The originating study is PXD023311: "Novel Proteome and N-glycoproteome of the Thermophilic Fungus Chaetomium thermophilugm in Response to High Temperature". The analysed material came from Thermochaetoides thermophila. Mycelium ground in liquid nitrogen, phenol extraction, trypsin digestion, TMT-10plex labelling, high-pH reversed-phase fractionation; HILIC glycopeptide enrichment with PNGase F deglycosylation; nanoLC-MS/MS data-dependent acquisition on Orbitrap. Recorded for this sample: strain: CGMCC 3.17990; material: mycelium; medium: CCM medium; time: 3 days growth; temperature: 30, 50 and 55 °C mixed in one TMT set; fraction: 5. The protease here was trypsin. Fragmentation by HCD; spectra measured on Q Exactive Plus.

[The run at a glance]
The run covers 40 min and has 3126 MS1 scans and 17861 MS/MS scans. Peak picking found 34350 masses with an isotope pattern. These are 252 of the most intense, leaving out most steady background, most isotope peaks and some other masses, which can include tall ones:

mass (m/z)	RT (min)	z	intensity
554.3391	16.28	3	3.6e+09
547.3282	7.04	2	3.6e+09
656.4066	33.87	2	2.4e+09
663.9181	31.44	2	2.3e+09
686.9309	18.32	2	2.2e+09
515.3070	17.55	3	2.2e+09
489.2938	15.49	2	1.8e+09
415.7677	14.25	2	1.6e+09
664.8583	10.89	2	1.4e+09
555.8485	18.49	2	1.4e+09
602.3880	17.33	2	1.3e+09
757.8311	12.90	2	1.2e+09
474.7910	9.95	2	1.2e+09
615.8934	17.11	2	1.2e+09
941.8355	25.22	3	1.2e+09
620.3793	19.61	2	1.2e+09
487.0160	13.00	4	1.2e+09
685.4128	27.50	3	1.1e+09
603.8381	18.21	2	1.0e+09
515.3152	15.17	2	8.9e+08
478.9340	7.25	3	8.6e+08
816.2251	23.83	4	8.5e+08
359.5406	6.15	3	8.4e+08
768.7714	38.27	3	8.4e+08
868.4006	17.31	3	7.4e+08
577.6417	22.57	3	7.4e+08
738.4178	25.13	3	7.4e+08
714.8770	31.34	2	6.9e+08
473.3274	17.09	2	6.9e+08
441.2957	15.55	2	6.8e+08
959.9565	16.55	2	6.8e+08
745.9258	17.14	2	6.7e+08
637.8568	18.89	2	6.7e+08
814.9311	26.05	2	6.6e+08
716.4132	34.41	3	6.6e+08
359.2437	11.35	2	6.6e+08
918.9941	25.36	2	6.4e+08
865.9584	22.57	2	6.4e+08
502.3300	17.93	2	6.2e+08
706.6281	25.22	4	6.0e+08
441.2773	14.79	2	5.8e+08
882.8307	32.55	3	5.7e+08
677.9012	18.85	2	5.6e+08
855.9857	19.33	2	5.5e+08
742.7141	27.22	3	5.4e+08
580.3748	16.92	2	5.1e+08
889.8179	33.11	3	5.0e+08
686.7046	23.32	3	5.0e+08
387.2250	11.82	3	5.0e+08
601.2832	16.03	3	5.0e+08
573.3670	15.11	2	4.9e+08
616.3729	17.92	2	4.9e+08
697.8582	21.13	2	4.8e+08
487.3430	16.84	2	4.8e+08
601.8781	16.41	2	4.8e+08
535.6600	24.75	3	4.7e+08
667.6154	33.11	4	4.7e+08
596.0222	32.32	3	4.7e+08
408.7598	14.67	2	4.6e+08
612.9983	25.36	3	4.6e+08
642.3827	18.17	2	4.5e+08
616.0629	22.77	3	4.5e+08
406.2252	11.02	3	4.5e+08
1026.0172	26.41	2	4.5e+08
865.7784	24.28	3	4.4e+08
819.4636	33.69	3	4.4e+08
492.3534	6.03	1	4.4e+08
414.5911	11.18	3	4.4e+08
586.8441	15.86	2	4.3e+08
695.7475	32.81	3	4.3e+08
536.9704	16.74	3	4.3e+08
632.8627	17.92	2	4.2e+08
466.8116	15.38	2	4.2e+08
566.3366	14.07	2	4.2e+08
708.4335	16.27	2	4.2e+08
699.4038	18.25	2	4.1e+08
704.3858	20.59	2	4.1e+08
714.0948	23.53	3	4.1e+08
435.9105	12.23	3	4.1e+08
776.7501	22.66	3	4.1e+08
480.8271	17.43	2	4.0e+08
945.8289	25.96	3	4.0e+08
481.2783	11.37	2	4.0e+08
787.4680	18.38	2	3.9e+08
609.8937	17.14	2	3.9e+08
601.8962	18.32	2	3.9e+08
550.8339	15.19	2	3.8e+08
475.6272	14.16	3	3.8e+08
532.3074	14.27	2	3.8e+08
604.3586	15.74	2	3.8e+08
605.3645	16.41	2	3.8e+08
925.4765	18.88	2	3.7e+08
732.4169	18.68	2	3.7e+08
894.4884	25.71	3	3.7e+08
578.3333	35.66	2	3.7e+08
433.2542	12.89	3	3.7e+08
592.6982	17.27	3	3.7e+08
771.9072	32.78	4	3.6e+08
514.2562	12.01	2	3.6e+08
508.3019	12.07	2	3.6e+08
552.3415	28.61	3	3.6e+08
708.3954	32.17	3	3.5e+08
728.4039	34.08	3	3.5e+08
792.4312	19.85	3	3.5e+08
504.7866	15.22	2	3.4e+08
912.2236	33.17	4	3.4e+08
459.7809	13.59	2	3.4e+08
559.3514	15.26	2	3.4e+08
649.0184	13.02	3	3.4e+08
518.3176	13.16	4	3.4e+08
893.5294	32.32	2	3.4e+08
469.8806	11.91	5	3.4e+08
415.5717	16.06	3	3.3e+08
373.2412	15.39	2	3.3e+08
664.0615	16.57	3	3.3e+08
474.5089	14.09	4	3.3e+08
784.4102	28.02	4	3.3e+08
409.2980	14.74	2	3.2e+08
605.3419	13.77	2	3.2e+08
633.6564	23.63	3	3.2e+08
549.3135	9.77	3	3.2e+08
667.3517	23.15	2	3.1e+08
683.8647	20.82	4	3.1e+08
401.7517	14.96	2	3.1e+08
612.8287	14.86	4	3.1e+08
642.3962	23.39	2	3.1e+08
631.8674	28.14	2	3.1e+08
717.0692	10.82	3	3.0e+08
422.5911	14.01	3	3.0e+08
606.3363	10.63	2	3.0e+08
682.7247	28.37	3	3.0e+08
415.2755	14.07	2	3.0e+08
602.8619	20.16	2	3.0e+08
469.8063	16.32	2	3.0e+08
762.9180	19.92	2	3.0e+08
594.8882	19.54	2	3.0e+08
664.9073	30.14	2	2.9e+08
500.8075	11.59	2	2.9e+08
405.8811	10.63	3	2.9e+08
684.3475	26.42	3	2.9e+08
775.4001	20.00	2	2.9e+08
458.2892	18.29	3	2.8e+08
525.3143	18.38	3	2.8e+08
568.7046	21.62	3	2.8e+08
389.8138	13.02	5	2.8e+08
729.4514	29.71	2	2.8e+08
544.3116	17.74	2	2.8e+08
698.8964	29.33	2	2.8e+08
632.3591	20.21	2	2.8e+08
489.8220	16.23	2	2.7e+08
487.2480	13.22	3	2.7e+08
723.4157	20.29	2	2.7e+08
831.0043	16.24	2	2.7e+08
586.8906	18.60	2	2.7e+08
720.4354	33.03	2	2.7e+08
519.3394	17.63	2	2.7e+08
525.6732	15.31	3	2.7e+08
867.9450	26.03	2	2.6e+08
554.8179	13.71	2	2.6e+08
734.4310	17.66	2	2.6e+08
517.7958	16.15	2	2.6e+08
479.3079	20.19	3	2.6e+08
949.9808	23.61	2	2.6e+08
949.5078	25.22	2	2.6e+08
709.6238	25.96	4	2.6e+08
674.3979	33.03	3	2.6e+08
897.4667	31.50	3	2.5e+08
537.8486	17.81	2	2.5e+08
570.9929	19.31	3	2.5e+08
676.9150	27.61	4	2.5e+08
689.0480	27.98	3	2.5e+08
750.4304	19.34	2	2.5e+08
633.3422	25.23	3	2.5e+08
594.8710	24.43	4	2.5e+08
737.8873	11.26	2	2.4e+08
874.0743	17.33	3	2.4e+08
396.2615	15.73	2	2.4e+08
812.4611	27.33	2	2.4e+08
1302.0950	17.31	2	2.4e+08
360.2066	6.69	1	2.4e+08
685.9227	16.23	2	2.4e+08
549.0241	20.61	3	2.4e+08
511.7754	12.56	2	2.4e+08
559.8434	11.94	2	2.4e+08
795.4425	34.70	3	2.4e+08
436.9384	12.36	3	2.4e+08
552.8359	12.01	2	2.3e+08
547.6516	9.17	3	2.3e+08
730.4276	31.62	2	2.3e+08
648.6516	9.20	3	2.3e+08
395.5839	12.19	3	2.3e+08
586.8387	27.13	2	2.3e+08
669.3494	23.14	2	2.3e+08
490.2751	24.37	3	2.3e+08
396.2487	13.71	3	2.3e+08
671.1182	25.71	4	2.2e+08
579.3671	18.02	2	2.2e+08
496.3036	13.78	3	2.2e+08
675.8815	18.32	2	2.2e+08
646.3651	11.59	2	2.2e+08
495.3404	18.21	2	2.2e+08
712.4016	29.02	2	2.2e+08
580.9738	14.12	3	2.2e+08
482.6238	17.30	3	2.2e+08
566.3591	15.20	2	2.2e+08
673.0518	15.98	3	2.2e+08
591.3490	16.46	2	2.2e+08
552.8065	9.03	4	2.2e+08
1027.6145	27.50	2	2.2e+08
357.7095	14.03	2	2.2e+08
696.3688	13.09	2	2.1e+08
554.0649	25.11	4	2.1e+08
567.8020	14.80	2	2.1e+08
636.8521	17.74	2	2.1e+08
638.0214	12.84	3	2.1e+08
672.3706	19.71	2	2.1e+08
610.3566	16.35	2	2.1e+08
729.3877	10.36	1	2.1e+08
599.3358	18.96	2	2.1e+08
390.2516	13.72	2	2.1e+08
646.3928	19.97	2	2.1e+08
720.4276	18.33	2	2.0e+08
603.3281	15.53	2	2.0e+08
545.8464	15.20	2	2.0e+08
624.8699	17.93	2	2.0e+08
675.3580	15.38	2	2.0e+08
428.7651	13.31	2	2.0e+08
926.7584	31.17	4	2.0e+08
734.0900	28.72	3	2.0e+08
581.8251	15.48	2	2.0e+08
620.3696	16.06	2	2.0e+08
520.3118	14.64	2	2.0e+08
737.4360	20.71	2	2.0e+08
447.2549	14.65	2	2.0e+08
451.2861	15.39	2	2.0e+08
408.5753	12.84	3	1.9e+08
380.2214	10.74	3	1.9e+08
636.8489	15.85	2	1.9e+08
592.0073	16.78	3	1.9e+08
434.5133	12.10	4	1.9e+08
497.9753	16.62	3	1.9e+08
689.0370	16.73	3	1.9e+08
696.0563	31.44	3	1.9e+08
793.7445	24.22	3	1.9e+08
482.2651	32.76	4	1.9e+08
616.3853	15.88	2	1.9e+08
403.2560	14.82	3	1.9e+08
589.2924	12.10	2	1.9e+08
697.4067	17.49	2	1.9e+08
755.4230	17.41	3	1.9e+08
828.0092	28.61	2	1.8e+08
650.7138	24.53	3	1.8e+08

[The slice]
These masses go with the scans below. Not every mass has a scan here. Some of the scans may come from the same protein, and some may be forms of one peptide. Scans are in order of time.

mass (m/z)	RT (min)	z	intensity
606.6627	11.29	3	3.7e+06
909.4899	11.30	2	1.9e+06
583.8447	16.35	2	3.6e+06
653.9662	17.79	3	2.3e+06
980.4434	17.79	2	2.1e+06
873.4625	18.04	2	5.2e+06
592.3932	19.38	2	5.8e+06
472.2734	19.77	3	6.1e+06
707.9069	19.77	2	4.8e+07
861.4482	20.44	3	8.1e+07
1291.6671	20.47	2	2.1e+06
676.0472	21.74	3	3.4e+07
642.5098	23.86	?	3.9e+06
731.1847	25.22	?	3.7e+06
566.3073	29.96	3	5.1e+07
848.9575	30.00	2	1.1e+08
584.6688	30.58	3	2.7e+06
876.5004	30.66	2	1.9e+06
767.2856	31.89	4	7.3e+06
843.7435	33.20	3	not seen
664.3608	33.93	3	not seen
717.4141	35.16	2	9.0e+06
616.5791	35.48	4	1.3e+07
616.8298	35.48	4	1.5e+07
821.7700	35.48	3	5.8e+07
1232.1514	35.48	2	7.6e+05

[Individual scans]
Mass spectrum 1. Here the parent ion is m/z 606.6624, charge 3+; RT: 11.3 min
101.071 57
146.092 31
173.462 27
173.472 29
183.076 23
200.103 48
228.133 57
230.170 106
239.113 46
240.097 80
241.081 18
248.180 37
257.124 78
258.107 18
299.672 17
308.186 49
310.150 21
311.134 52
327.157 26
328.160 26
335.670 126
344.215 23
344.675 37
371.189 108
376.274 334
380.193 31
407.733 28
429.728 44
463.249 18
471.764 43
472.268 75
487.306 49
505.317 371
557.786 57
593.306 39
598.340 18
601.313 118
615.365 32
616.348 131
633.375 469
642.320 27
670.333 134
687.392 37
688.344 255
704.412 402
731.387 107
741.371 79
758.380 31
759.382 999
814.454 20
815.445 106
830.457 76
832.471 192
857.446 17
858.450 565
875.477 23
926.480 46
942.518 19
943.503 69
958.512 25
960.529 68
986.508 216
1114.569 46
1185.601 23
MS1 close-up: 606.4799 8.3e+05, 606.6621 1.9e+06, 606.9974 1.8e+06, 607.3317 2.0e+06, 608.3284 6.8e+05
Fragment annotation: {"b5": 759.382, "b6": 858.450, "y3": 633.375, "y4": 704.412, "y2": 505.317, "y1": 376.274, "b4": 688.344, "b7": 986.508, "y5": 832.471, "b4-H2O": 670.333, "y3-NH3": 616.348, "b3": 601.313, "a5": 731.387, "tag ion": 230.170, "y5-NH3": 815.445, "internal QE-H2O": 240.097, "b5-H2O": 741.371, "internal QQ": 257.124, "a6": 830.457, "b2": 472.268, "y6-NH3": 943.503, "y6": 960.529, "imm. Q": 101.071, "internal VQ": 228.133, "y2-H2O": 487.306, "y3-H2O++": 308.186, "internal QA": 200.103, "b8": 1114.569, "y6-H2O++": 471.764, "y4-NH3": 687.392, "y3-H2O": 615.365, "y5-H2O++": 407.733, "internal QQA": 328.160, "a7": 958.512, "b1": 344.215, "b9": 1185.601, "y5-H2O": 814.454, "y6-H2O": 942.518, "internal QE": 258.107}
Plausible peptides:
#1 [TMT6plex]-NQESAVQQAQEK[TMT6plex] (confidence 99%)
From: GTPase-activating protein gyp2-like protein (CTHT_0007900, G0RZW8, Chaetomium thermophilum)

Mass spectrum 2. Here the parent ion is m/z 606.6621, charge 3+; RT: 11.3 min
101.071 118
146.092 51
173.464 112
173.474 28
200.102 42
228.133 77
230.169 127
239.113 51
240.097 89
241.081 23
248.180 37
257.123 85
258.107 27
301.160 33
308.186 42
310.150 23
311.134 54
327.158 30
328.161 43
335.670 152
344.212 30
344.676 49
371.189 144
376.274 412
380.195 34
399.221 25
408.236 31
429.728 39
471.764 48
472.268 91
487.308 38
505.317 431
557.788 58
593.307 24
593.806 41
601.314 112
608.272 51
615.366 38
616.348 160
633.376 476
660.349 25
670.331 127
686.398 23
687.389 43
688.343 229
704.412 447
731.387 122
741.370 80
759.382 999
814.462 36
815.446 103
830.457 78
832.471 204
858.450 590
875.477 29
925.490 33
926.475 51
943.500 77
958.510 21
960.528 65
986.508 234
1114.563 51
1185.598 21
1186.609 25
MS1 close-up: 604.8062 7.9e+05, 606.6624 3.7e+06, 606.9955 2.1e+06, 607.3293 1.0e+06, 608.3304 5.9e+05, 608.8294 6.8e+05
Same precursor as scan 1 and at about the same time. Recurring here: scan 1's b8, b9, y1, y2, y3, y4, y5 and y6.
Fragment annotation: {"b5": 759.382, "b6": 858.450, "y3": 633.376, "y4": 704.412, "y2": 505.317, "y1": 376.274, "b7": 986.508, "b4": 688.343, "y5": 832.471, "y3-NH3": 616.348, "tag ion": 230.169, "b4-H2O": 670.331, "a5": 731.387, "imm. Q": 101.071, "b3": 601.314, "y5-NH3": 815.446, "b2": 472.268, "internal QE-H2O": 240.097, "internal QQ": 257.123, "b5-H2O": 741.370, "a6": 830.457, "internal VQ": 228.133, "y6-NH3": 943.500, "y6": 960.528, "b8": 1114.563, "y6-H2O++": 471.764, "y4-NH3": 687.389, "internal QQA": 328.161, "y3-H2O++": 308.186, "internal QA": 200.102, "y3-H2O": 615.366, "y2-H2O": 487.308, "y5-H2O": 814.462, "b1": 344.212, "internal QE": 258.107, "a4": 660.349, "b9 M+1": 1186.609, "y4-H2O": 686.398, "b9": 1185.598, "a7": 958.510}
Plausible peptides:
#1 [TMT6plex]-NQESAVQQAQEK[TMT6plex] (confidence 99%)
From: GTPase-activating protein gyp2-like protein (CTHT_0007900, G0RZW8, Chaetomium thermophilum)

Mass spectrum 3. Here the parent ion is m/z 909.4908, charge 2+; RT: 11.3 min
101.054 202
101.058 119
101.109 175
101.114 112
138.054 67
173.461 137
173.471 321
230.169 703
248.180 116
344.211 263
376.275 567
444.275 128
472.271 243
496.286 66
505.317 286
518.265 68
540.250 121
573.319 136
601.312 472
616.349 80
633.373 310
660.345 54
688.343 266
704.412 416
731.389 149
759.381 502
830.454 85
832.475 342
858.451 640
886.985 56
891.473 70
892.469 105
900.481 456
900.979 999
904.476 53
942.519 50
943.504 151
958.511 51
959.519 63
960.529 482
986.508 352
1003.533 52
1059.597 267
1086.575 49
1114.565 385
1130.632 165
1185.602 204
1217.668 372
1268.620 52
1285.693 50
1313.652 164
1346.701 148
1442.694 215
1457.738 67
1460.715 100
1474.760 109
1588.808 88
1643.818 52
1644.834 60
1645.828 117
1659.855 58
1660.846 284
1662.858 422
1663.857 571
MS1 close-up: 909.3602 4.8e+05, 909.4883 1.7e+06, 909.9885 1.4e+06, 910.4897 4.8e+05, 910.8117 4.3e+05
The same neutral mass as scan 1, at another charge and at about the same time. The peaks in common include that scan's b8, b9, y1, y2, y3, y4, y5 and y6.
Fragment annotation: {"precursor-NH3++": 900.979, "tag ion": 230.169, "b6": 858.451, "y1": 376.275, "b5": 759.381, "y6": 960.529, "b3": 601.312, "precursor-H2O++": 900.481, "y4": 704.412, "b8": 1114.565, "y9": 1217.668, "b7": 986.508, "y5": 832.475, "y3": 633.373, "y2": 505.317, "y7": 1059.597, "b4": 688.343, "b1": 344.211, "b2": 472.271, "b11": 1442.694, "b9": 1185.602, "y8": 1130.632, "b10": 1313.652, "y6-NH3": 943.504, "a5": 731.389, "y10": 1346.701, "a3": 573.319, "a2": 444.275, "y11": 1474.760, "a6": 830.454, "y3-NH3": 616.349, "y11-NH3": 1457.738, "a4": 660.345, "a7": 958.511, "y6-H2O": 942.519, "a8": 1086.575}
Plausible peptides:
#1 [TMT6plex]-NQESAVQQAQEK[TMT6plex] (confidence 99%)
From: GTPase-activating protein gyp2-like protein (CTHT_0007900, G0RZW8, Chaetomium thermophilum)

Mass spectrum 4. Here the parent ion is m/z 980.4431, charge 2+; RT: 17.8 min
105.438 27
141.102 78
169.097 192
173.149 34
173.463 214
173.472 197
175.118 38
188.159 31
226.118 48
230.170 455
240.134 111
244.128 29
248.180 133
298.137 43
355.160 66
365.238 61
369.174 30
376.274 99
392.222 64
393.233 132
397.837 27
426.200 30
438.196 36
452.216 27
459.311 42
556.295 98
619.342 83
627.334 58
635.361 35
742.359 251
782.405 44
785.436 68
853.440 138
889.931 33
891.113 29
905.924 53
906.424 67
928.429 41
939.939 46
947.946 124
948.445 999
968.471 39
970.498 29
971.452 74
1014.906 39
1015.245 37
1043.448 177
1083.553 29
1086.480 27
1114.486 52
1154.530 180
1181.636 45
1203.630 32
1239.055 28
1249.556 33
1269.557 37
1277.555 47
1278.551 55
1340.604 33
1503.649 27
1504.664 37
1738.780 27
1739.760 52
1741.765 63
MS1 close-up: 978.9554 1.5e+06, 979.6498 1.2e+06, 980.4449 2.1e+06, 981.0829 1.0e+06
Fragment annotation: {"precursor-CH4SO++": 948.445, "tag ion": 230.170, "b4": 742.359, "y8-CH4SO": 1154.530, "b7": 1043.448, "y5-CH4SO": 853.440, "b1": 393.233, "y1": 376.274, "b2": 556.295, "y3-CH4SO": 619.342, "a1": 365.238, "b3": 627.334, "b9 M+1": 1278.551, "b8": 1114.486, "b9": 1277.555, "y4-CH4SO": 782.405, "y2-CH4SO": 459.311, "b6": 928.429, "y6-CH4SO": 968.471, "y9-CH4SO": 1269.557, "y11-CH4SO M+1": 1504.664, "y10-CH4SO": 1340.604, "a9": 1249.556, "y11-CH4SO": 1503.649}
Plausible peptides:
#1 [TMT6plex]-YYADGEDAYC[Carbamidomethyl]M[Oxidation]K[TMT6plex] (confidence 99%)
From: N-acetyltransferase domain-containing protein (CTHT_0063490, G0SEE8, Chaetomium thermophilum)

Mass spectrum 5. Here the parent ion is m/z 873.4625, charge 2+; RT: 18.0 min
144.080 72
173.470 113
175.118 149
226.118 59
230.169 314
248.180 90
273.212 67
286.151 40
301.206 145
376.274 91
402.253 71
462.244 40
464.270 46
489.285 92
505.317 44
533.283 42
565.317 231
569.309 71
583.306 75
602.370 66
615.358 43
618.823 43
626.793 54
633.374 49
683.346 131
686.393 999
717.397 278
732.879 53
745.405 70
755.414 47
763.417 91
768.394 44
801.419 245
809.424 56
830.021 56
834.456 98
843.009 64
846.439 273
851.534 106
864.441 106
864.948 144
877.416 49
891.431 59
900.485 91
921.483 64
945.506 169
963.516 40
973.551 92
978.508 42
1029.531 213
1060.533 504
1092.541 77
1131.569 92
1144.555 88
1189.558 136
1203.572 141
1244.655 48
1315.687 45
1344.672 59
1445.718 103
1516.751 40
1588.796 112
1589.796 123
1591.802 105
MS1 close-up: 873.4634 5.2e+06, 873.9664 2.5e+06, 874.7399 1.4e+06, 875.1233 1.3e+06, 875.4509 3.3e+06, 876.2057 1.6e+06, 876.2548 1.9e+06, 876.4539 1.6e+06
Fragment annotation: {"y6": 686.393, "b8": 1060.533, "tag ion": 230.169, "b5": 717.397, "b6": 846.439, "y7": 801.419, "y9": 1029.531, "b7": 945.506, "y1": 175.118, "b1": 301.206, "precursor-NH3++": 864.948, "y13": 1445.718, "b3": 489.285, "b9": 1131.569, "y8": 900.485, "y10": 1144.555, "b2": 402.253, "a1": 273.212, "b4": 602.370, "y12": 1344.672, "b10": 1244.655, "b11": 1315.687, "y5": 615.358, "y2-NH3": 286.151}
Plausible peptides:
#1 [TMT6plex]-ATSLDEVN[Deamidated]ALAQQR (confidence 99%)
From: Acireductone dioxygenase (ADI1, G0S532, Chaetomium thermophilum)

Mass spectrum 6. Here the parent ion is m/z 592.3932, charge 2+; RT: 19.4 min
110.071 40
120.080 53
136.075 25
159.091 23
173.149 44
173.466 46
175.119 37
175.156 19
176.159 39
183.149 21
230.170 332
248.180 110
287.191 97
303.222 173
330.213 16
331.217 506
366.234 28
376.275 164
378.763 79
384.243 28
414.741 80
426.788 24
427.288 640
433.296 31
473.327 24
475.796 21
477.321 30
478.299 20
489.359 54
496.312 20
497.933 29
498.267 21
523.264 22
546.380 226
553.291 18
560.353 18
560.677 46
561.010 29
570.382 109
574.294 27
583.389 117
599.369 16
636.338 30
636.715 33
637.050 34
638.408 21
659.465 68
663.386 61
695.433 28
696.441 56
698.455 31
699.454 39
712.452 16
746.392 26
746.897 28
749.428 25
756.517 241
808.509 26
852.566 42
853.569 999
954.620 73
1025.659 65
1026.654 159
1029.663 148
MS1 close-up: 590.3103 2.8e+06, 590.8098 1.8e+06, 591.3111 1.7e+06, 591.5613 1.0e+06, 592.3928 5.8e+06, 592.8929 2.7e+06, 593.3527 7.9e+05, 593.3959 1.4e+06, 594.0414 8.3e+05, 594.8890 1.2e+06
Fragment annotation: {"y6": 853.569, "y6++": 427.288, "b1": 331.217, "tag ion": 230.170, "y5": 756.517, "y3": 546.380, "a1": 303.222, "y1": 376.275, "precursor-H2O++": 583.389, "y5++": 378.763, "y4": 659.465, "y2": 489.359, "b5": 695.433, "b6": 808.509, "b4": 638.408, "internal PPIGL": 478.299}
Plausible peptides:
#1 [TMT6plex]-TPPIGLK[TMT6plex] (confidence 99%)
From: Uncharacterized protein (CTHT_0004290, G0RZV0, Chaetomium thermophilum)

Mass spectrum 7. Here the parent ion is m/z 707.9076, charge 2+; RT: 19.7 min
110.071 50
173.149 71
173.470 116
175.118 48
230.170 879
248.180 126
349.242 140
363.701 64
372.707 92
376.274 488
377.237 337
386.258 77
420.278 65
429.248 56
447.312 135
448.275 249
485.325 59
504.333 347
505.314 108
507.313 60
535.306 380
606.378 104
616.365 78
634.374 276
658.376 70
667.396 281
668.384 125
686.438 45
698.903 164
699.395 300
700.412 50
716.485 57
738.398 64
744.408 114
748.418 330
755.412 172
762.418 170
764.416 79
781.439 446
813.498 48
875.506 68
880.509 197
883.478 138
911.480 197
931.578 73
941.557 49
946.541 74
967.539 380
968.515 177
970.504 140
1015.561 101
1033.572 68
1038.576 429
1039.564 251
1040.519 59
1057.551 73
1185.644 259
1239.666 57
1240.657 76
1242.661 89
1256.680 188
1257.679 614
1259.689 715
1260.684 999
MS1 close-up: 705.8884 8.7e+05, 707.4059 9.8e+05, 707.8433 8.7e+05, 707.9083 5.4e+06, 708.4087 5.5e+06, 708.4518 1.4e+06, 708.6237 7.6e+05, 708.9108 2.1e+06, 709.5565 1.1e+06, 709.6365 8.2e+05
Fragment annotation: {"tag ion": 230.170, "y1": 376.274, "y5": 781.439, "y8": 1038.576, "b3": 535.306, "y7": 967.539, "y3": 504.333, "b1": 377.237, "b5": 748.418, "precursor-NH3++": 699.395, "y4": 667.396, "b4": 634.374, "b2": 448.275, "y6": 880.509, "b6": 911.480, "precursor-H2O++": 698.903, "a1": 349.242, "y2": 447.312, "a4": 606.378, "y5-NH3": 764.416, "b4-H2O": 616.365, "a2": 420.278, "a3": 507.313}
Plausible peptides:
#1 [TMT6plex]-FASVNYGAK[TMT6plex] (confidence 99%)
From: sphingolipid C(9)-methyltransferase (CTHT_0071450, G0SFN1, Chaetomium thermophilum)

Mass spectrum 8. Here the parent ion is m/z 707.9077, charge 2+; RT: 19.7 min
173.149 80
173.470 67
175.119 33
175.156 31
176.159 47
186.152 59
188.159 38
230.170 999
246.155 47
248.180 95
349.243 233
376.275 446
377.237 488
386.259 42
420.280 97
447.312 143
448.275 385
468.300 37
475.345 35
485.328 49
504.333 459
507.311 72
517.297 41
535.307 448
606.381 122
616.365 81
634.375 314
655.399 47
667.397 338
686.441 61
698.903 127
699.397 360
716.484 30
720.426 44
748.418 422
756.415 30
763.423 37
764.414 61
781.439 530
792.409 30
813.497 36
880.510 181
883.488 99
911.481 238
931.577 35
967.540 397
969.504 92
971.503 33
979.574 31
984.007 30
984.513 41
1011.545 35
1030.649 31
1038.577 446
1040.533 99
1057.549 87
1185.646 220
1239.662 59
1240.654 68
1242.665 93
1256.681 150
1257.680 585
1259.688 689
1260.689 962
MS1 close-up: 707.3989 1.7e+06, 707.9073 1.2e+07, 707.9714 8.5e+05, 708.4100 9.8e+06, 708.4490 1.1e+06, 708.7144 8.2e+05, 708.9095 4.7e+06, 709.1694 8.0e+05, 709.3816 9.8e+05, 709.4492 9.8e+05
The same precursor as scan 7 and at about the same time. Shared peaks include scan 7's y1, y2, y3, y4, y5, y6, y7 and y8.
Fragment annotation: {"tag ion": 230.170, "y5": 781.439, "b1": 377.237, "y3": 504.333, "b3": 535.307, "y8": 1038.577, "y1": 376.275, "b5": 748.418, "y7": 967.540, "b2": 448.275, "precursor-NH3++": 699.397, "y4": 667.397, "b4": 634.375, "b6": 911.481, "a1": 349.243, "y6": 880.510, "y2": 447.312, "precursor-H2O++": 698.903, "a4": 606.381, "a6": 883.488, "a2": 420.280, "b4-H2O": 616.365, "a3": 507.311, "y5-NH3": 764.414, "a5": 720.426, "b3-H2O": 517.297}
Plausible peptides:
#1 [TMT6plex]-FASVNYGAK[TMT6plex] (confidence 99%)
From: sphingolipid C(9)-methyltransferase (CTHT_0071450, G0SFN1, Chaetomium thermophilum)

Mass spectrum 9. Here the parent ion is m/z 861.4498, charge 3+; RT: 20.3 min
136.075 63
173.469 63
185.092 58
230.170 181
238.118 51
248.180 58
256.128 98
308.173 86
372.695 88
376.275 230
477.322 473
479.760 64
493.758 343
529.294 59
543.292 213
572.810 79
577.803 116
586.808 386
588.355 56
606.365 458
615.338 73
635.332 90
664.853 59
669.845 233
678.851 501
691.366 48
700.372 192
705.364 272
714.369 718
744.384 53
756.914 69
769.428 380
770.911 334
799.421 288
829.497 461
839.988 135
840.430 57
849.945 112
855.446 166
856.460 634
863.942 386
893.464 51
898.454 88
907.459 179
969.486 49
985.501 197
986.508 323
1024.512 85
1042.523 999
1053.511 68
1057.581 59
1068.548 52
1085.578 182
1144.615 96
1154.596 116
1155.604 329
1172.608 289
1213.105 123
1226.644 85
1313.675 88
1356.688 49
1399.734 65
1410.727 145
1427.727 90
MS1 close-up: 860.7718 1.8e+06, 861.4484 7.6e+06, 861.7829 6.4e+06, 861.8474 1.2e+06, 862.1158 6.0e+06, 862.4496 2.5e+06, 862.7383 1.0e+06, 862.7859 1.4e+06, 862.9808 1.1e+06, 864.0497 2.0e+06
Fragment annotation: {"y7": 1042.523, "b11++": 714.369, "y5": 856.460, "b10++": 678.851, "y2": 477.322, "y3": 606.365, "b8++": 586.808, "b14++": 863.942, "y4": 769.428, "b6++": 493.758, "b12++": 770.911, "y8": 1155.604, "b6": 986.508, "b8": 1172.608, "b13++": 799.421, "b11-H2O++": 705.364, "b10-H2O++": 669.845, "y1": 376.275, "b7++": 543.292, "y6": 985.501, "b7": 1085.578, "tag ion": 230.170, "b15++": 907.459, "precursor-H2O+++": 855.446, "y11": 1410.727, "b8-H2O++": 577.803, "b8-H2O": 1154.596, "internal PSA": 256.128, "a8": 1144.615, "b11": 1427.727, "b9++": 635.332, "b4++": 372.695, "y10": 1313.675, "b15-H2O++": 898.454, "b3++": 308.173, "y7-H2O": 1024.512, "y9": 1226.644, "b3": 615.338, "b17++": 1053.511, "a11": 1399.734, "imm. Y": 136.075, "a7": 1057.581, "internal SP": 185.092, "y3-H2O": 588.355, "b4": 744.384, "b7-NH3": 1068.548, "internal PSA-H2O": 238.118, "b10": 1356.688, "b6-NH3": 969.486}
Plausible peptides:
#1 [TMT6plex]-NRDEIEVSPSALGESYETK[TMT6plex] (confidence 99%)
From: Acireductone dioxygenase (ADI1, G0S532, Chaetomium thermophilum)

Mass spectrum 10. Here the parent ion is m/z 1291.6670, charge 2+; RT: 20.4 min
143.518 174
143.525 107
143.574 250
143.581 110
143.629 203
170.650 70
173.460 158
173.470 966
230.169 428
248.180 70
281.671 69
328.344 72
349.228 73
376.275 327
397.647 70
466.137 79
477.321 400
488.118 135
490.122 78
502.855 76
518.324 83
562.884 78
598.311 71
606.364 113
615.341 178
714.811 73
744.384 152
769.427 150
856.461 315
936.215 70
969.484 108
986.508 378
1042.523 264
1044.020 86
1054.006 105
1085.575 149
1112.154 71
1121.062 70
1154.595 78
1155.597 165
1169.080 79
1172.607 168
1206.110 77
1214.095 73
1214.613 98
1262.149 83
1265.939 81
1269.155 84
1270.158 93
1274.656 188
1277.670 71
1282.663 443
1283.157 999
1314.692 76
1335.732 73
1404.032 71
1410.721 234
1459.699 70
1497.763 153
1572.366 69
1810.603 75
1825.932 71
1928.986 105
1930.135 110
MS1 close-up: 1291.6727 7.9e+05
The same neutral mass as scan 9, at another charge and at about the same time. Shared peaks include scan 9's y1, y2, y3, y4, y5, y7, y8 and y11.
Fragment annotation: {"precursor-NH3++": 1283.157, "precursor-H2O++": 1282.663, "tag ion": 230.169, "y2": 477.321, "b6": 986.508, "y1": 376.275, "y5": 856.461, "y7": 1042.523, "y11": 1410.721, "b3": 615.341, "b8": 1172.607, "y8": 1155.597, "y12": 1497.763, "b4": 744.384, "y4": 769.427, "b7": 1085.575, "y3": 606.364, "b6-NH3": 969.484, "b8-H2O": 1154.595, "b3-NH3": 598.311}
Plausible peptides:
#1 [TMT6plex]-NRDEIEVSPSALGESYETK[TMT6plex] (confidence 99%)
From: Acireductone dioxygenase (ADI1, G0S532, Chaetomium thermophilum)

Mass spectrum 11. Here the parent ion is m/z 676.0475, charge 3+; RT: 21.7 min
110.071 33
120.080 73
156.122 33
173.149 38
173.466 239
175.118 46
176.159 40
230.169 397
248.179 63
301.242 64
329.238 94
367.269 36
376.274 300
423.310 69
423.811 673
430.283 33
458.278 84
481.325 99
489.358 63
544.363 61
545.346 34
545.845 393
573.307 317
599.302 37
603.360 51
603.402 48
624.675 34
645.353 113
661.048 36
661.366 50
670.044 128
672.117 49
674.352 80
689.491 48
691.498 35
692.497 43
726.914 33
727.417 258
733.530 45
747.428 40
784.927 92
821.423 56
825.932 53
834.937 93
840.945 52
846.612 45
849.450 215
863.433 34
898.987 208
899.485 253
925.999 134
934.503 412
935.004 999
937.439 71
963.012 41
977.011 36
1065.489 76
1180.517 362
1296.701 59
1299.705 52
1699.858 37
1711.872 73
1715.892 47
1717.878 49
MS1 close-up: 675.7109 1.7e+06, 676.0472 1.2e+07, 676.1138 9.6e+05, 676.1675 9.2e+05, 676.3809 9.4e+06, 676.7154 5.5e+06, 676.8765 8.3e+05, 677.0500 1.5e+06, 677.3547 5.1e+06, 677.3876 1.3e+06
Fragment annotation: {"y3++": 423.811, "tag ion": 230.169, "y5++": 545.845, "b8": 1180.517, "b3": 573.307, "y1": 376.274, "y8++": 727.417, "y10++": 849.450, "precursor-H2O+++": 670.044, "y4++": 481.325, "b1": 329.238, "y9++": 784.927, "b2": 458.278, "b4": 674.352, "b7": 1065.489, "imm. F": 120.080, "a1": 301.242, "b5": 821.423, "b10++": 825.932, "y10-NH3++": 840.945, "y6++": 603.360, "y3": 846.612, "y2": 733.530, "y2++": 367.269, "a2": 430.283}
Plausible peptides:
#1 [TMT6plex]-VEDTFDEDLK[TMT6plex]K[TMT6plex] (confidence 99%)
From: Vacuolar protein sorting-associated protein 27 (CTHT_0044300, G0S926, Chaetomium thermophilum)

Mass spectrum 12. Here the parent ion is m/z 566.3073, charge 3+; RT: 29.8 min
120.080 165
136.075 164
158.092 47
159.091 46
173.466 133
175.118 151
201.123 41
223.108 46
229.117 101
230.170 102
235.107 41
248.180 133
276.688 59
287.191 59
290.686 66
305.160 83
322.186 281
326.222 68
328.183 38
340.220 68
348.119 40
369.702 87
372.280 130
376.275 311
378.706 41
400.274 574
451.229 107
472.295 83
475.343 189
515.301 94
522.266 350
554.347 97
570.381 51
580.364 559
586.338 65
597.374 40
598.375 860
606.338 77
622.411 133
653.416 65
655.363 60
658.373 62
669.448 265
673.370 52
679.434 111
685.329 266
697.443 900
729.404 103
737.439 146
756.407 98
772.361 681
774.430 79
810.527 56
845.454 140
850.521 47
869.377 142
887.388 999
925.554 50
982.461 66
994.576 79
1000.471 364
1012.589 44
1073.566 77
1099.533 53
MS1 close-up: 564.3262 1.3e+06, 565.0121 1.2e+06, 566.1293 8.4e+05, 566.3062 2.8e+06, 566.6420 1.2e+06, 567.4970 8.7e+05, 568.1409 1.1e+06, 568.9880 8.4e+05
Fragment annotation: {"y7": 887.388, "b5": 697.443, "b4": 598.375, "y6": 772.361, "b2": 400.274, "b4-H2O": 580.364, "y8": 1000.471, "y4": 522.266, "y2": 322.186, "y5": 685.329, "a5": 669.448, "imm. F": 120.080, "imm. Y": 136.075, "y1": 175.118, "y7-H2O": 869.377, "a2": 372.280, "b5-H2O": 679.434, "y3": 451.229, "tag ion": 230.170, "internal ID": 229.117, "y2-NH3": 305.160, "b8-H2O": 994.576, "y8-H2O": 982.461, "b1": 287.191, "b6": 810.527, "y9": 1099.533, "a4": 570.381, "b7": 925.554, "y1-NH3": 158.092, "b8": 1012.589, "internal YA": 235.107, "internal TV": 201.123, "internal VID": 328.183}
Plausible peptides:
#1 [TMT6plex]-GIPTVIDSYAEFR (confidence 99%)
From: Trehalose synthase-like protein (CTHT_0019540, G0S338, Chaetomium thermophilum)

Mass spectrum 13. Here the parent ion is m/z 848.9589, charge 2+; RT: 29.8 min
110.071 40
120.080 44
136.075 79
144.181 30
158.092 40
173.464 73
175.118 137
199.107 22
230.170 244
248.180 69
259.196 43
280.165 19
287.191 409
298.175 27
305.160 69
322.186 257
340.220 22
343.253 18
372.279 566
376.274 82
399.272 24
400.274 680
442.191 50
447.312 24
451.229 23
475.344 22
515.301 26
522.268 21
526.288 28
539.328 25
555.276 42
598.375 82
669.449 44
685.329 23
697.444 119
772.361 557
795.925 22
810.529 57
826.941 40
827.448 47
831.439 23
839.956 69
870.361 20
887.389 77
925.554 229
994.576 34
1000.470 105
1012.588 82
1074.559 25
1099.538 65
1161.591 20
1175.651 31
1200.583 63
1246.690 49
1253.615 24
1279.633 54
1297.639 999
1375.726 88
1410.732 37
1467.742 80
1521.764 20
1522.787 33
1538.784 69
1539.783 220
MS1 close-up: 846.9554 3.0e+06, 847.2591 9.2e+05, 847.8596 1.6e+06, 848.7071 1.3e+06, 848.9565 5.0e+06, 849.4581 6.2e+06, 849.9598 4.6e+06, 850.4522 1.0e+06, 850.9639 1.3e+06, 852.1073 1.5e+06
Same neutral mass as scan 12, in a different charge state and at about the same time. The peaks in common include scan 12's y2, y3, y4, y5, y6, y7, y8 and y9.
Fragment annotation: {"y11": 1297.639, "b2": 400.274, "a2": 372.279, "y6": 772.361, "b1": 287.191, "y2": 322.186, "tag ion": 230.170, "b7": 925.554, "y1": 175.118, "b5": 697.444, "y8": 1000.470, "b11": 1375.726, "b4": 598.375, "b8": 1012.588, "imm. Y": 136.075, "y7": 887.389, "y2-NH3": 305.160, "precursor-H2O++": 839.956, "y9": 1099.538, "y10": 1200.583, "b6": 810.529, "y11-H2O": 1279.633, "b10": 1246.690, "a5": 669.449, "imm. F": 120.080, "a1": 259.196, "y1-NH3": 158.092, "y12": 1410.732, "b8-H2O": 994.576, "b12": 1522.787, "b9": 1175.651, "internal PTVID": 526.288, "internal PTV": 298.175, "y5": 685.329, "y3": 451.229, "internal PT": 199.107, "y4": 522.268, "y7-NH3": 870.361, "internal PTV-H2O": 280.165}
Plausible peptides:
#1 [TMT6plex]-GIPTVIDSYAEFR (confidence 99%)
From: Trehalose synthase-like protein (CTHT_0019540, G0S338, Chaetomium thermophilum)

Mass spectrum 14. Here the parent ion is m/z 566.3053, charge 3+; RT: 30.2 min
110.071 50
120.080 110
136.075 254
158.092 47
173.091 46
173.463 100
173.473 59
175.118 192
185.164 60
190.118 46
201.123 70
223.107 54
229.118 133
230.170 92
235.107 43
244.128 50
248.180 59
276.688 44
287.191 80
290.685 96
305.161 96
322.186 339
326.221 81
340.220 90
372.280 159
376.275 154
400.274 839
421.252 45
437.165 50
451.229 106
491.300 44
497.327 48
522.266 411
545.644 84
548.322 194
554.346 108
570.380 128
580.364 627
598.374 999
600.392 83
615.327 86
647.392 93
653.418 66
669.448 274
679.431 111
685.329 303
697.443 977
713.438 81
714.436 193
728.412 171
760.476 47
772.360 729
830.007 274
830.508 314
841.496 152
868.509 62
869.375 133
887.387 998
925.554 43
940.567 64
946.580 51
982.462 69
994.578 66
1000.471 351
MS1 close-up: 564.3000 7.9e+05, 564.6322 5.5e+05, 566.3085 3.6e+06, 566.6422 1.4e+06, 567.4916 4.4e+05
The same precursor as scan 12 and at about the same time. Shared peaks include scan 12's y1, y2, y3, y4, y5, y6, y7 and y8.
Fragment annotation: {"b4": 598.374, "y7": 887.387, "b5": 697.443, "b2": 400.274, "y6": 772.360, "b4-H2O": 580.364, "y4": 522.266, "y8": 1000.471, "y2": 322.186, "y5": 685.329, "a5": 669.448, "imm. Y": 136.075, "y1": 175.118, "a2": 372.280, "y7-H2O": 869.375, "internal ID": 229.118, "a4": 570.380, "b5-H2O": 679.431, "imm. F": 120.080, "y3": 451.229, "y2-NH3": 305.161, "tag ion": 230.170, "b1": 287.191, "internal TV": 201.123, "y8-H2O": 982.462, "b8-H2O": 994.578, "internal DSYA": 437.165, "b3": 497.327, "y1-NH3": 158.092, "b7": 925.554, "internal YA": 235.107}
Plausible peptides:
#1 [TMT6plex]-GIPTVIDSYAEFR (confidence 99%)
From: Trehalose synthase-like protein (CTHT_0019540, G0S338, Chaetomium thermophilum)

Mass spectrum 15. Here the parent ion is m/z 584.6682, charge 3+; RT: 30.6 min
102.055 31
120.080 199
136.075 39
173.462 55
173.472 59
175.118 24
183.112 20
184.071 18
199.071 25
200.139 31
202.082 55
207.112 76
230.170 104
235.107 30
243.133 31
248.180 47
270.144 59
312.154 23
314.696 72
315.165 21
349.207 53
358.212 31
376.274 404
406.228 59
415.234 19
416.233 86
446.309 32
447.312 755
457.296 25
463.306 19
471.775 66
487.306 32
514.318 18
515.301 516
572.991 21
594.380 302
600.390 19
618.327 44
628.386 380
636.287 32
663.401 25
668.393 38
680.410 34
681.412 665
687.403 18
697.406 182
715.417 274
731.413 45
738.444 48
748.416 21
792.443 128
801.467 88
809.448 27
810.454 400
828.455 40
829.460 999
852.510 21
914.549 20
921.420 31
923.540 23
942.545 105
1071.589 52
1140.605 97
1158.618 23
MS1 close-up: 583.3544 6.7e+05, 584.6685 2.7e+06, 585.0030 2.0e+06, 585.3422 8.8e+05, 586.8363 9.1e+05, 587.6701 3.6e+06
Fragment annotation: {"b6": 829.460, "y2": 447.312, "y4": 681.412, "b3": 515.301, "y1": 376.274, "y5": 810.454, "b4": 628.386, "y3": 594.380, "b5": 715.417, "imm. F": 120.080, "b5-H2O": 697.406, "y5-H2O": 792.443, "b7": 942.545, "tag ion": 230.170, "b9-H2O": 1140.605, "a6": 801.467, "b2": 416.233, "internal SF-CO": 207.112, "internal SN": 202.082, "b8": 1071.589, "a3": 487.306, "internal IE": 243.133, "imm. E": 102.055, "internal SF": 235.107, "y4-H2O": 663.401, "y6": 923.540, "b9": 1158.618, "internal LSN": 315.165, "a7": 914.549, "a4": 600.390, "internal SN-H2O": 184.071}
Plausible peptides:
#1 [TMT6plex]-DAVLSNIESFAK[TMT6plex] (confidence 99%)
From: GTPase-activating protein gyp2-like protein (CTHT_0007900, G0RZW8, Chaetomium thermophilum)

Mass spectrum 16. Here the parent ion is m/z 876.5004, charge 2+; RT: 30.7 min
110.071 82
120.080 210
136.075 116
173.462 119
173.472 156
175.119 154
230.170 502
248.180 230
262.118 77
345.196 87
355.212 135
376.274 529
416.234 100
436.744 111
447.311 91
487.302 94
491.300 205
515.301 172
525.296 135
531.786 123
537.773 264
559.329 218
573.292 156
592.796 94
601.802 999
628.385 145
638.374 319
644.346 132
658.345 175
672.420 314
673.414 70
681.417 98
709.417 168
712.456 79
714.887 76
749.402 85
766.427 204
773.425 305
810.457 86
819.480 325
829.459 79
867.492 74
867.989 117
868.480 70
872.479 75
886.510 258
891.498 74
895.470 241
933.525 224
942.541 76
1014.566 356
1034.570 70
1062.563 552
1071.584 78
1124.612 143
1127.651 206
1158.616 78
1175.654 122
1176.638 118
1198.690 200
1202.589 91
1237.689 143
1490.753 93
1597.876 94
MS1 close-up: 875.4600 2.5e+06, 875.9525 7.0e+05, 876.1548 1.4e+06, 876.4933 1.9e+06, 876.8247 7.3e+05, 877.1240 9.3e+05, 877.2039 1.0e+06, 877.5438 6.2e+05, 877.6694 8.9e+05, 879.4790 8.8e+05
Same neutral mass as scan 15, at another charge and at about the same time. Recurring here: scan 15's b6, b7, b8, b9, y1, y2, y4 and y5.
Fragment annotation: {"y1": 376.274, "tag ion": 230.170, "imm. F": 120.080, "b3": 515.301, "b4": 628.385, "y8": 1124.612, "y9": 1237.689, "precursor-NH3++": 867.989, "b2": 416.234, "y4": 681.417, "a3": 487.302, "y2": 447.311, "b1": 345.196, "y5": 810.457, "b6": 829.459, "b9": 1158.616, "b8": 1071.584, "b7": 942.541, "precursor-H2O++": 867.492}
Plausible peptides:
#1 [TMT6plex]-DAVLSNIESFAK[TMT6plex] (confidence 99%)
From: GTPase-activating protein gyp2-like protein (CTHT_0007900, G0RZW8, Chaetomium thermophilum)
Likely interfering peptide: [TMT6plex]-ASHLAYSDAGLLAIQITGQAAAVR, charge 3, m/z 876.15; its peaks: y1 175.119, b3 525.296, b5 709.417, y8 773.425, b6 872.479, y9 886.510, y10 1014.566, y11 1127.651, y12 1198.690, b10 1202.589

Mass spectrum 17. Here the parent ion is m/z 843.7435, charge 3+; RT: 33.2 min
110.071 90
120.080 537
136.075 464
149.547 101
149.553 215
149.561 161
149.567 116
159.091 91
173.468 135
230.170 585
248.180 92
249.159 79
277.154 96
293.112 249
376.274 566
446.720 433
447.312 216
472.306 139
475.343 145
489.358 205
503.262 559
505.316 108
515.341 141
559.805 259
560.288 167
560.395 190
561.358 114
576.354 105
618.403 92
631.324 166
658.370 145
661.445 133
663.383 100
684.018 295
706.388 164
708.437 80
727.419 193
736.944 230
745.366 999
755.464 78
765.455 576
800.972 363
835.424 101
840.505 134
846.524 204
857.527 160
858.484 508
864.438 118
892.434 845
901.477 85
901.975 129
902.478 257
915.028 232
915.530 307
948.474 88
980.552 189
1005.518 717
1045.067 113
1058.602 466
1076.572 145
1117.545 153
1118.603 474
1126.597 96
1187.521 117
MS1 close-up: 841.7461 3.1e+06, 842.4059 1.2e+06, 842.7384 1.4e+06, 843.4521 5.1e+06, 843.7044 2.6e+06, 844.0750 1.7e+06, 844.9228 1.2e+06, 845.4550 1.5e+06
Fragment annotation: {"tag ion": 230.170, "y1": 376.274, "imm. Y": 136.075, "y2": 447.312, "b7": 1117.545, "y3": 576.354, "imm. W": 159.091}
Plausible peptides:
#1 [TMT6plex]-VVWSWDDYLDDNDTEAK[TMT6plex] (confidence 40%)
From: Uncharacterized protein (CTHT_0004290, G0RZV0, Chaetomium thermophilum), if the peptide is right

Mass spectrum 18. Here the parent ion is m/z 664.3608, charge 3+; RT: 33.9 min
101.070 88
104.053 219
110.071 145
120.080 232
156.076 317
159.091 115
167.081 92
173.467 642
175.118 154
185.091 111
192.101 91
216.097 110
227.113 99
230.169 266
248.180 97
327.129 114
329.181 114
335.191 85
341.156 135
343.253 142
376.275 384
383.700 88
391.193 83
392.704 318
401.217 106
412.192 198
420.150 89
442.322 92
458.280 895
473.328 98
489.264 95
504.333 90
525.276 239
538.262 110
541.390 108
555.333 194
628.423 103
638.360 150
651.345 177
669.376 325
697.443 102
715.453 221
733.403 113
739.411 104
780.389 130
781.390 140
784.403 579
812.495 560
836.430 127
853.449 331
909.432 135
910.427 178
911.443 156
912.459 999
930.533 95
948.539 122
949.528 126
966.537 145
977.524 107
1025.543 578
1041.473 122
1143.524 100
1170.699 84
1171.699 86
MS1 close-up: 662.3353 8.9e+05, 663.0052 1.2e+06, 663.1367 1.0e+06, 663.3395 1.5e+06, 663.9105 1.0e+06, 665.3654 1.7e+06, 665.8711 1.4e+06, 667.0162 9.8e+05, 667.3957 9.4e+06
Fragment annotation: {"b6": 912.459, "b2": 458.280, "b5": 784.403, "b7": 1025.543, "y8": 853.449, "b4": 669.376, "y1": 156.076, "tag ion": 230.169, "y5": 525.276, "y4": 412.192, "b3": 555.333, "y6": 638.360, "imm. H": 110.071, "y9": 966.537, "b1": 343.253, "y3": 341.156, "y8-NH3": 836.430, "internal INT": 329.181, "internal DPN": 327.129, "internal NT": 216.097, "y7": 739.411, "y2": 227.113, "imm. Q": 101.070}
Plausible peptides:
#1 [TMT6plex]-LDPNDQLINTLLANAH (confidence 99%)
From: Trehalose synthase-like protein (CTHT_0019540, G0S338, Chaetomium thermophilum)

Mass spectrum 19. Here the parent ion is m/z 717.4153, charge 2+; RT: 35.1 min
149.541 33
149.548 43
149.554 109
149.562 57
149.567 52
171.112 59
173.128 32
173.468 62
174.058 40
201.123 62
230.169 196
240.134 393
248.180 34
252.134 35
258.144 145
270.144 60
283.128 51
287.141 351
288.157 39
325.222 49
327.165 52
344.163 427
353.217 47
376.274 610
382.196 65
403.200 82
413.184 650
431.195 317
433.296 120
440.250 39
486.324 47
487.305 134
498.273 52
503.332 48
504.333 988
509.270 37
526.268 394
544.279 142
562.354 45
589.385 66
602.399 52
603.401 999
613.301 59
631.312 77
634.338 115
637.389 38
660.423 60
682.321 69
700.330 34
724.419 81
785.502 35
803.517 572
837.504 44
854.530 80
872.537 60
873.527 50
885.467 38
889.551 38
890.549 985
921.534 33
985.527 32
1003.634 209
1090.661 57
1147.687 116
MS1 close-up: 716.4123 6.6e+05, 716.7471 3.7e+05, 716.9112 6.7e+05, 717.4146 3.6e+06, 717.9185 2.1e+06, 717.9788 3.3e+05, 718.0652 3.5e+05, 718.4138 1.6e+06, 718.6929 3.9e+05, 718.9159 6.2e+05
Fragment annotation: {"y3": 603.401, "y2": 504.333, "y6": 890.549, "b4-H2O": 413.184, "y1": 376.274, "y5": 803.517, "b3": 344.163, "b5-H2O": 526.268, "internal LGS-H2O": 240.134, "b2": 287.141, "b4": 431.195, "y7": 1003.634, "tag ion": 230.169, "internal LGS": 258.144, "b5": 544.279, "y2-NH3": 487.305, "y9": 1147.687, "a4": 403.200, "b6": 631.312, "internal SL": 201.123, "y6-H2O": 872.537, "internal SLS-H2O": 270.144, "internal LG": 171.112, "b6-H2O": 613.301, "y8": 1090.661, "y6-NH3": 873.527, "y2-H2O": 486.324, "b1": 174.058, "internal SLS": 288.157, "y5-H2O": 785.502, "b7-H2O": 700.330, "internal SL-CO": 173.128}
Plausible peptides:
#1 [Acetyl]-MLGSLSSLVQK[TMT6plex] (confidence 99%)
From: GTPase-activating protein gyp2-like protein (CTHT_0007900, G0RZW8, Chaetomium thermophilum)
Likely interfering peptide: [TMT6plex]-EAGFPPGVVNIISGFGK[TMT6plex], charge 3, m/z 716.41; its peaks: y2 433.296, b4 634.338, y4 637.389, y5 724.419, y6 837.504, b7 885.467

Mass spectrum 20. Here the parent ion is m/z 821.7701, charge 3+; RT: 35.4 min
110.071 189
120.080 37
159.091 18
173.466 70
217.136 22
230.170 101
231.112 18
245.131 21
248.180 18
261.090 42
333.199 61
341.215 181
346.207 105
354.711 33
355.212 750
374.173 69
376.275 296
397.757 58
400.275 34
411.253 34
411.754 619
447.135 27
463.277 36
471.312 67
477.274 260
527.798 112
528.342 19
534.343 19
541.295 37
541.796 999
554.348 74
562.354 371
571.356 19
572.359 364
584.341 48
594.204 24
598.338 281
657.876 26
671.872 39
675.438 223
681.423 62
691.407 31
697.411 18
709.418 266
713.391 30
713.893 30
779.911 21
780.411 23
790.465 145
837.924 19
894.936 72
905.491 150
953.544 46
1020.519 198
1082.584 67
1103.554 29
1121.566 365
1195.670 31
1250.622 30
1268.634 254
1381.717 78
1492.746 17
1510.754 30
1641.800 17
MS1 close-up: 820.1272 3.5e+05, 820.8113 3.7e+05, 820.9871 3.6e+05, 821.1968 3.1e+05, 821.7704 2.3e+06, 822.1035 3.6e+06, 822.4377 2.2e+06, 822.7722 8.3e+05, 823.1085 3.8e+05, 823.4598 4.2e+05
Fragment annotation: {"b8++": 541.796, "b5++": 355.212, "b6++": 411.754, "y2": 562.354, "y7": 1121.566, "b4": 572.359, "y1": 376.275, "b9++": 598.338, "b5": 709.418, "b7++": 477.274, "y8": 1268.634, "y3": 675.438, "y6": 1020.519, "imm. H": 110.071, "y5": 905.491, "y4": 790.465, "b5-H2O++": 346.207, "tag ion": 230.170, "y9": 1381.717, "b4-H2O": 554.348, "b14++": 894.936, "internal LME": 374.173, "b3": 471.312, "b8": 1082.584, "a5": 681.423, "b7": 953.544, "internal ME": 261.090, "b10++": 671.872, "imm. F": 120.080, "b2": 400.275, "b5-H2O": 691.407, "b9": 1195.670, "y10": 1510.754, "b11-H2O++ M+1": 713.893, "y8-H2O": 1250.622, "b11-H2O++": 713.391, "y7-H2O": 1103.554, "internal TDDD": 447.135, "b12++ M+1": 780.411, "internal LM-CO": 217.136, "b12++": 779.911, "internal LM": 245.131, "imm. W": 159.091, "y10-H2O": 1492.746, "y11": 1641.800}
Plausible peptides:
#1 [TMT6plex]-AVATHLMELFTDDDLWK[TMT6plex] (confidence 99%)
From: Trehalose synthase-like protein (CTHT_0019540, G0S338, Chaetomium thermophilum)

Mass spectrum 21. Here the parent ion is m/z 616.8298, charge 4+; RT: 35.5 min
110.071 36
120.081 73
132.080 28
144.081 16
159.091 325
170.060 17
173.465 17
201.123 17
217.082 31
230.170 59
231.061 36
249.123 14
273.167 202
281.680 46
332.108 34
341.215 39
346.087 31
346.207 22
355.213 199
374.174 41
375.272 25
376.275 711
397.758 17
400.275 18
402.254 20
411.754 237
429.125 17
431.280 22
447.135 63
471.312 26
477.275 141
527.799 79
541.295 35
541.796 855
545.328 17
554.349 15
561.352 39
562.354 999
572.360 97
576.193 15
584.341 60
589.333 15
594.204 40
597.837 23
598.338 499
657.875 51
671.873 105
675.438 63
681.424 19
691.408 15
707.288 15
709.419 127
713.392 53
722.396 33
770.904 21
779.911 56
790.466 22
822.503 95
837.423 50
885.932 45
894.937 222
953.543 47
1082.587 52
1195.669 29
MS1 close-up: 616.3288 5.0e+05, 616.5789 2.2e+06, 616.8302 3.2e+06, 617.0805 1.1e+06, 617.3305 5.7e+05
Fragment annotation: {"y2": 562.354, "b8++": 541.796, "y1": 376.275, "b9++": 598.338, "imm. W": 159.091, "b6++": 411.754, "b14++": 894.937, "y2-NH3++": 273.167, "b5++": 355.213, "b7++": 477.275, "b5": 709.419, "b10++": 671.873, "b4": 572.360, "b6": 822.503, "imm. F": 120.081, "internal TDDD": 447.135, "y3": 675.438, "tag ion": 230.170, "b12++": 779.911, "b11-H2O++": 713.392, "b8": 1082.587, "b13++": 837.423, "b7": 953.543, "y2++": 281.680, "b14-H2O++": 885.932, "internal LME": 374.174, "imm. H": 110.071, "internal DD": 231.061, "internal TDD": 332.108, "b11++": 722.396, "internal DDD": 346.087, "internal TD": 217.082, "b9": 1195.669, "b3": 471.312, "y4": 790.466, "b5-H2O++": 346.207, "b12-H2O++": 770.904, "a5": 681.424, "b2": 400.275, "y2-NH3": 545.328, "b9-H2O++": 589.333, "b4-H2O": 554.349, "b5-H2O": 691.408, "internal FT": 249.123}
Plausible peptides:
#1 [TMT6plex]-AVATHLMELFTDDDLWK[TMT6plex] at M+1 (confidence 99%)
From: Trehalose synthase-like protein (CTHT_0019540, G0S338, Chaetomium thermophilum)

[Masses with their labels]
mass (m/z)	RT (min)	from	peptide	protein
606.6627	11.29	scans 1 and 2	[TMT6plex]-NQESAVQQAQEK[TMT6plex]	GTPase-activating protein gyp2-like protein (G0RZW8)
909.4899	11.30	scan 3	[TMT6plex]-NQESAVQQAQEK[TMT6plex]	GTPase-activating protein gyp2-like protein (G0RZW8)
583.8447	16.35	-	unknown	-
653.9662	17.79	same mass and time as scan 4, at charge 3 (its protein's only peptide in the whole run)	[TMT6plex]-YYADGEDAYC[Carbamidomethyl]M[Oxidation]K[TMT6plex]	N-acetyltransferase domain-containing protein (G0SEE8) (rests on one peptide)
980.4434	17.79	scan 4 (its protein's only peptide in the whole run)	[TMT6plex]-YYADGEDAYC[Carbamidomethyl]M[Oxidation]K[TMT6plex]	N-acetyltransferase domain-containing protein (G0SEE8) (rests on one peptide)
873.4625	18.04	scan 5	[TMT6plex]-ATSLDEVN[Deamidated]ALAQQR	ADI1
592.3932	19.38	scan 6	[TMT6plex]-TPPIGLK[TMT6plex]	Uncharacterized protein (G0RZV0)
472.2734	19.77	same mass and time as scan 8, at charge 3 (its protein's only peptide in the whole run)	[TMT6plex]-FASVNYGAK[TMT6plex]	sphingolipid C(9)-methyltransferase (G0SFN1) (rests on one peptide)
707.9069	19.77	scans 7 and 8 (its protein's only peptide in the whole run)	[TMT6plex]-FASVNYGAK[TMT6plex]	sphingolipid C(9)-methyltransferase (G0SFN1) (rests on one peptide)
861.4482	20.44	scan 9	[TMT6plex]-NRDEIEVSPSALGESYETK[TMT6plex]	ADI1
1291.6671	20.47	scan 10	[TMT6plex]-NRDEIEVSPSALGESYETK[TMT6plex]	ADI1
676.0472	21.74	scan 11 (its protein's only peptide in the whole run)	[TMT6plex]-VEDTFDEDLK[TMT6plex]K[TMT6plex]	Vacuolar protein sorting-associated protein 27 (G0S926) (rests on one peptide)
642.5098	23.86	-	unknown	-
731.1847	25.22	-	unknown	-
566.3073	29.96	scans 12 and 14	[TMT6plex]-GIPTVIDSYAEFR	Trehalose synthase-like protein (G0S338)
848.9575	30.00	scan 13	[TMT6plex]-GIPTVIDSYAEFR	Trehalose synthase-like protein (G0S338)
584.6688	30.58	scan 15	[TMT6plex]-DAVLSNIESFAK[TMT6plex]	GTPase-activating protein gyp2-like protein (G0RZW8)
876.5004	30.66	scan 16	[TMT6plex]-DAVLSNIESFAK[TMT6plex]	GTPase-activating protein gyp2-like protein (G0RZW8)
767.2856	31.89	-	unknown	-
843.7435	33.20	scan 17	[TMT6plex]-VVWSWDDYLDDNDTEAK[TMT6plex] (only a guess)	Uncharacterized protein (G0RZV0), if the peptide is right
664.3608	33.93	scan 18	[TMT6plex]-LDPNDQLINTLLANAH	Trehalose synthase-like protein (G0S338)
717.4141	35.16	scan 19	[Acetyl]-MLGSLSSLVQK[TMT6plex]	GTPase-activating protein gyp2-like protein (G0RZW8)
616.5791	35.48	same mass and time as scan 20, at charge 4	[TMT6plex]-AVATHLMELFTDDDLWK[TMT6plex]	Trehalose synthase-like protein (G0S338)
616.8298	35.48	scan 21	[TMT6plex]-AVATHLMELFTDDDLWK[TMT6plex] at M+1	Trehalose synthase-like protein (G0S338)
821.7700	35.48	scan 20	[TMT6plex]-AVATHLMELFTDDDLWK[TMT6plex]	Trehalose synthase-like protein (G0S338)
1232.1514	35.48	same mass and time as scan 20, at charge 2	[TMT6plex]-AVATHLMELFTDDDLWK[TMT6plex]	Trehalose synthase-like protein (G0S338)

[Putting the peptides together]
- Scans 1, 2, 3, 15, 16 and 19: 3 peptides of GTPase-activating protein gyp2-like protein (CTHT_0007900, G0RZW8, Chaetomium thermophilum). These scans cover residues 1-11, 556-567 and 833-844 of its 1159 residues.
- Scans 5, 9 and 10: 2 peptides of Acireductone dioxygenase (ADI1, G0S532, Chaetomium thermophilum). These scans cover residues 38-51 and 55-73 of its 169 residues.
- Scans 12, 13, 14, 18, 20 and 21: 3 peptides of Trehalose synthase-like protein (CTHT_0019540, G0S338, Chaetomium thermophilum). These scans cover residues 781-793, 847-862 and 915-931 of its 1039 residues.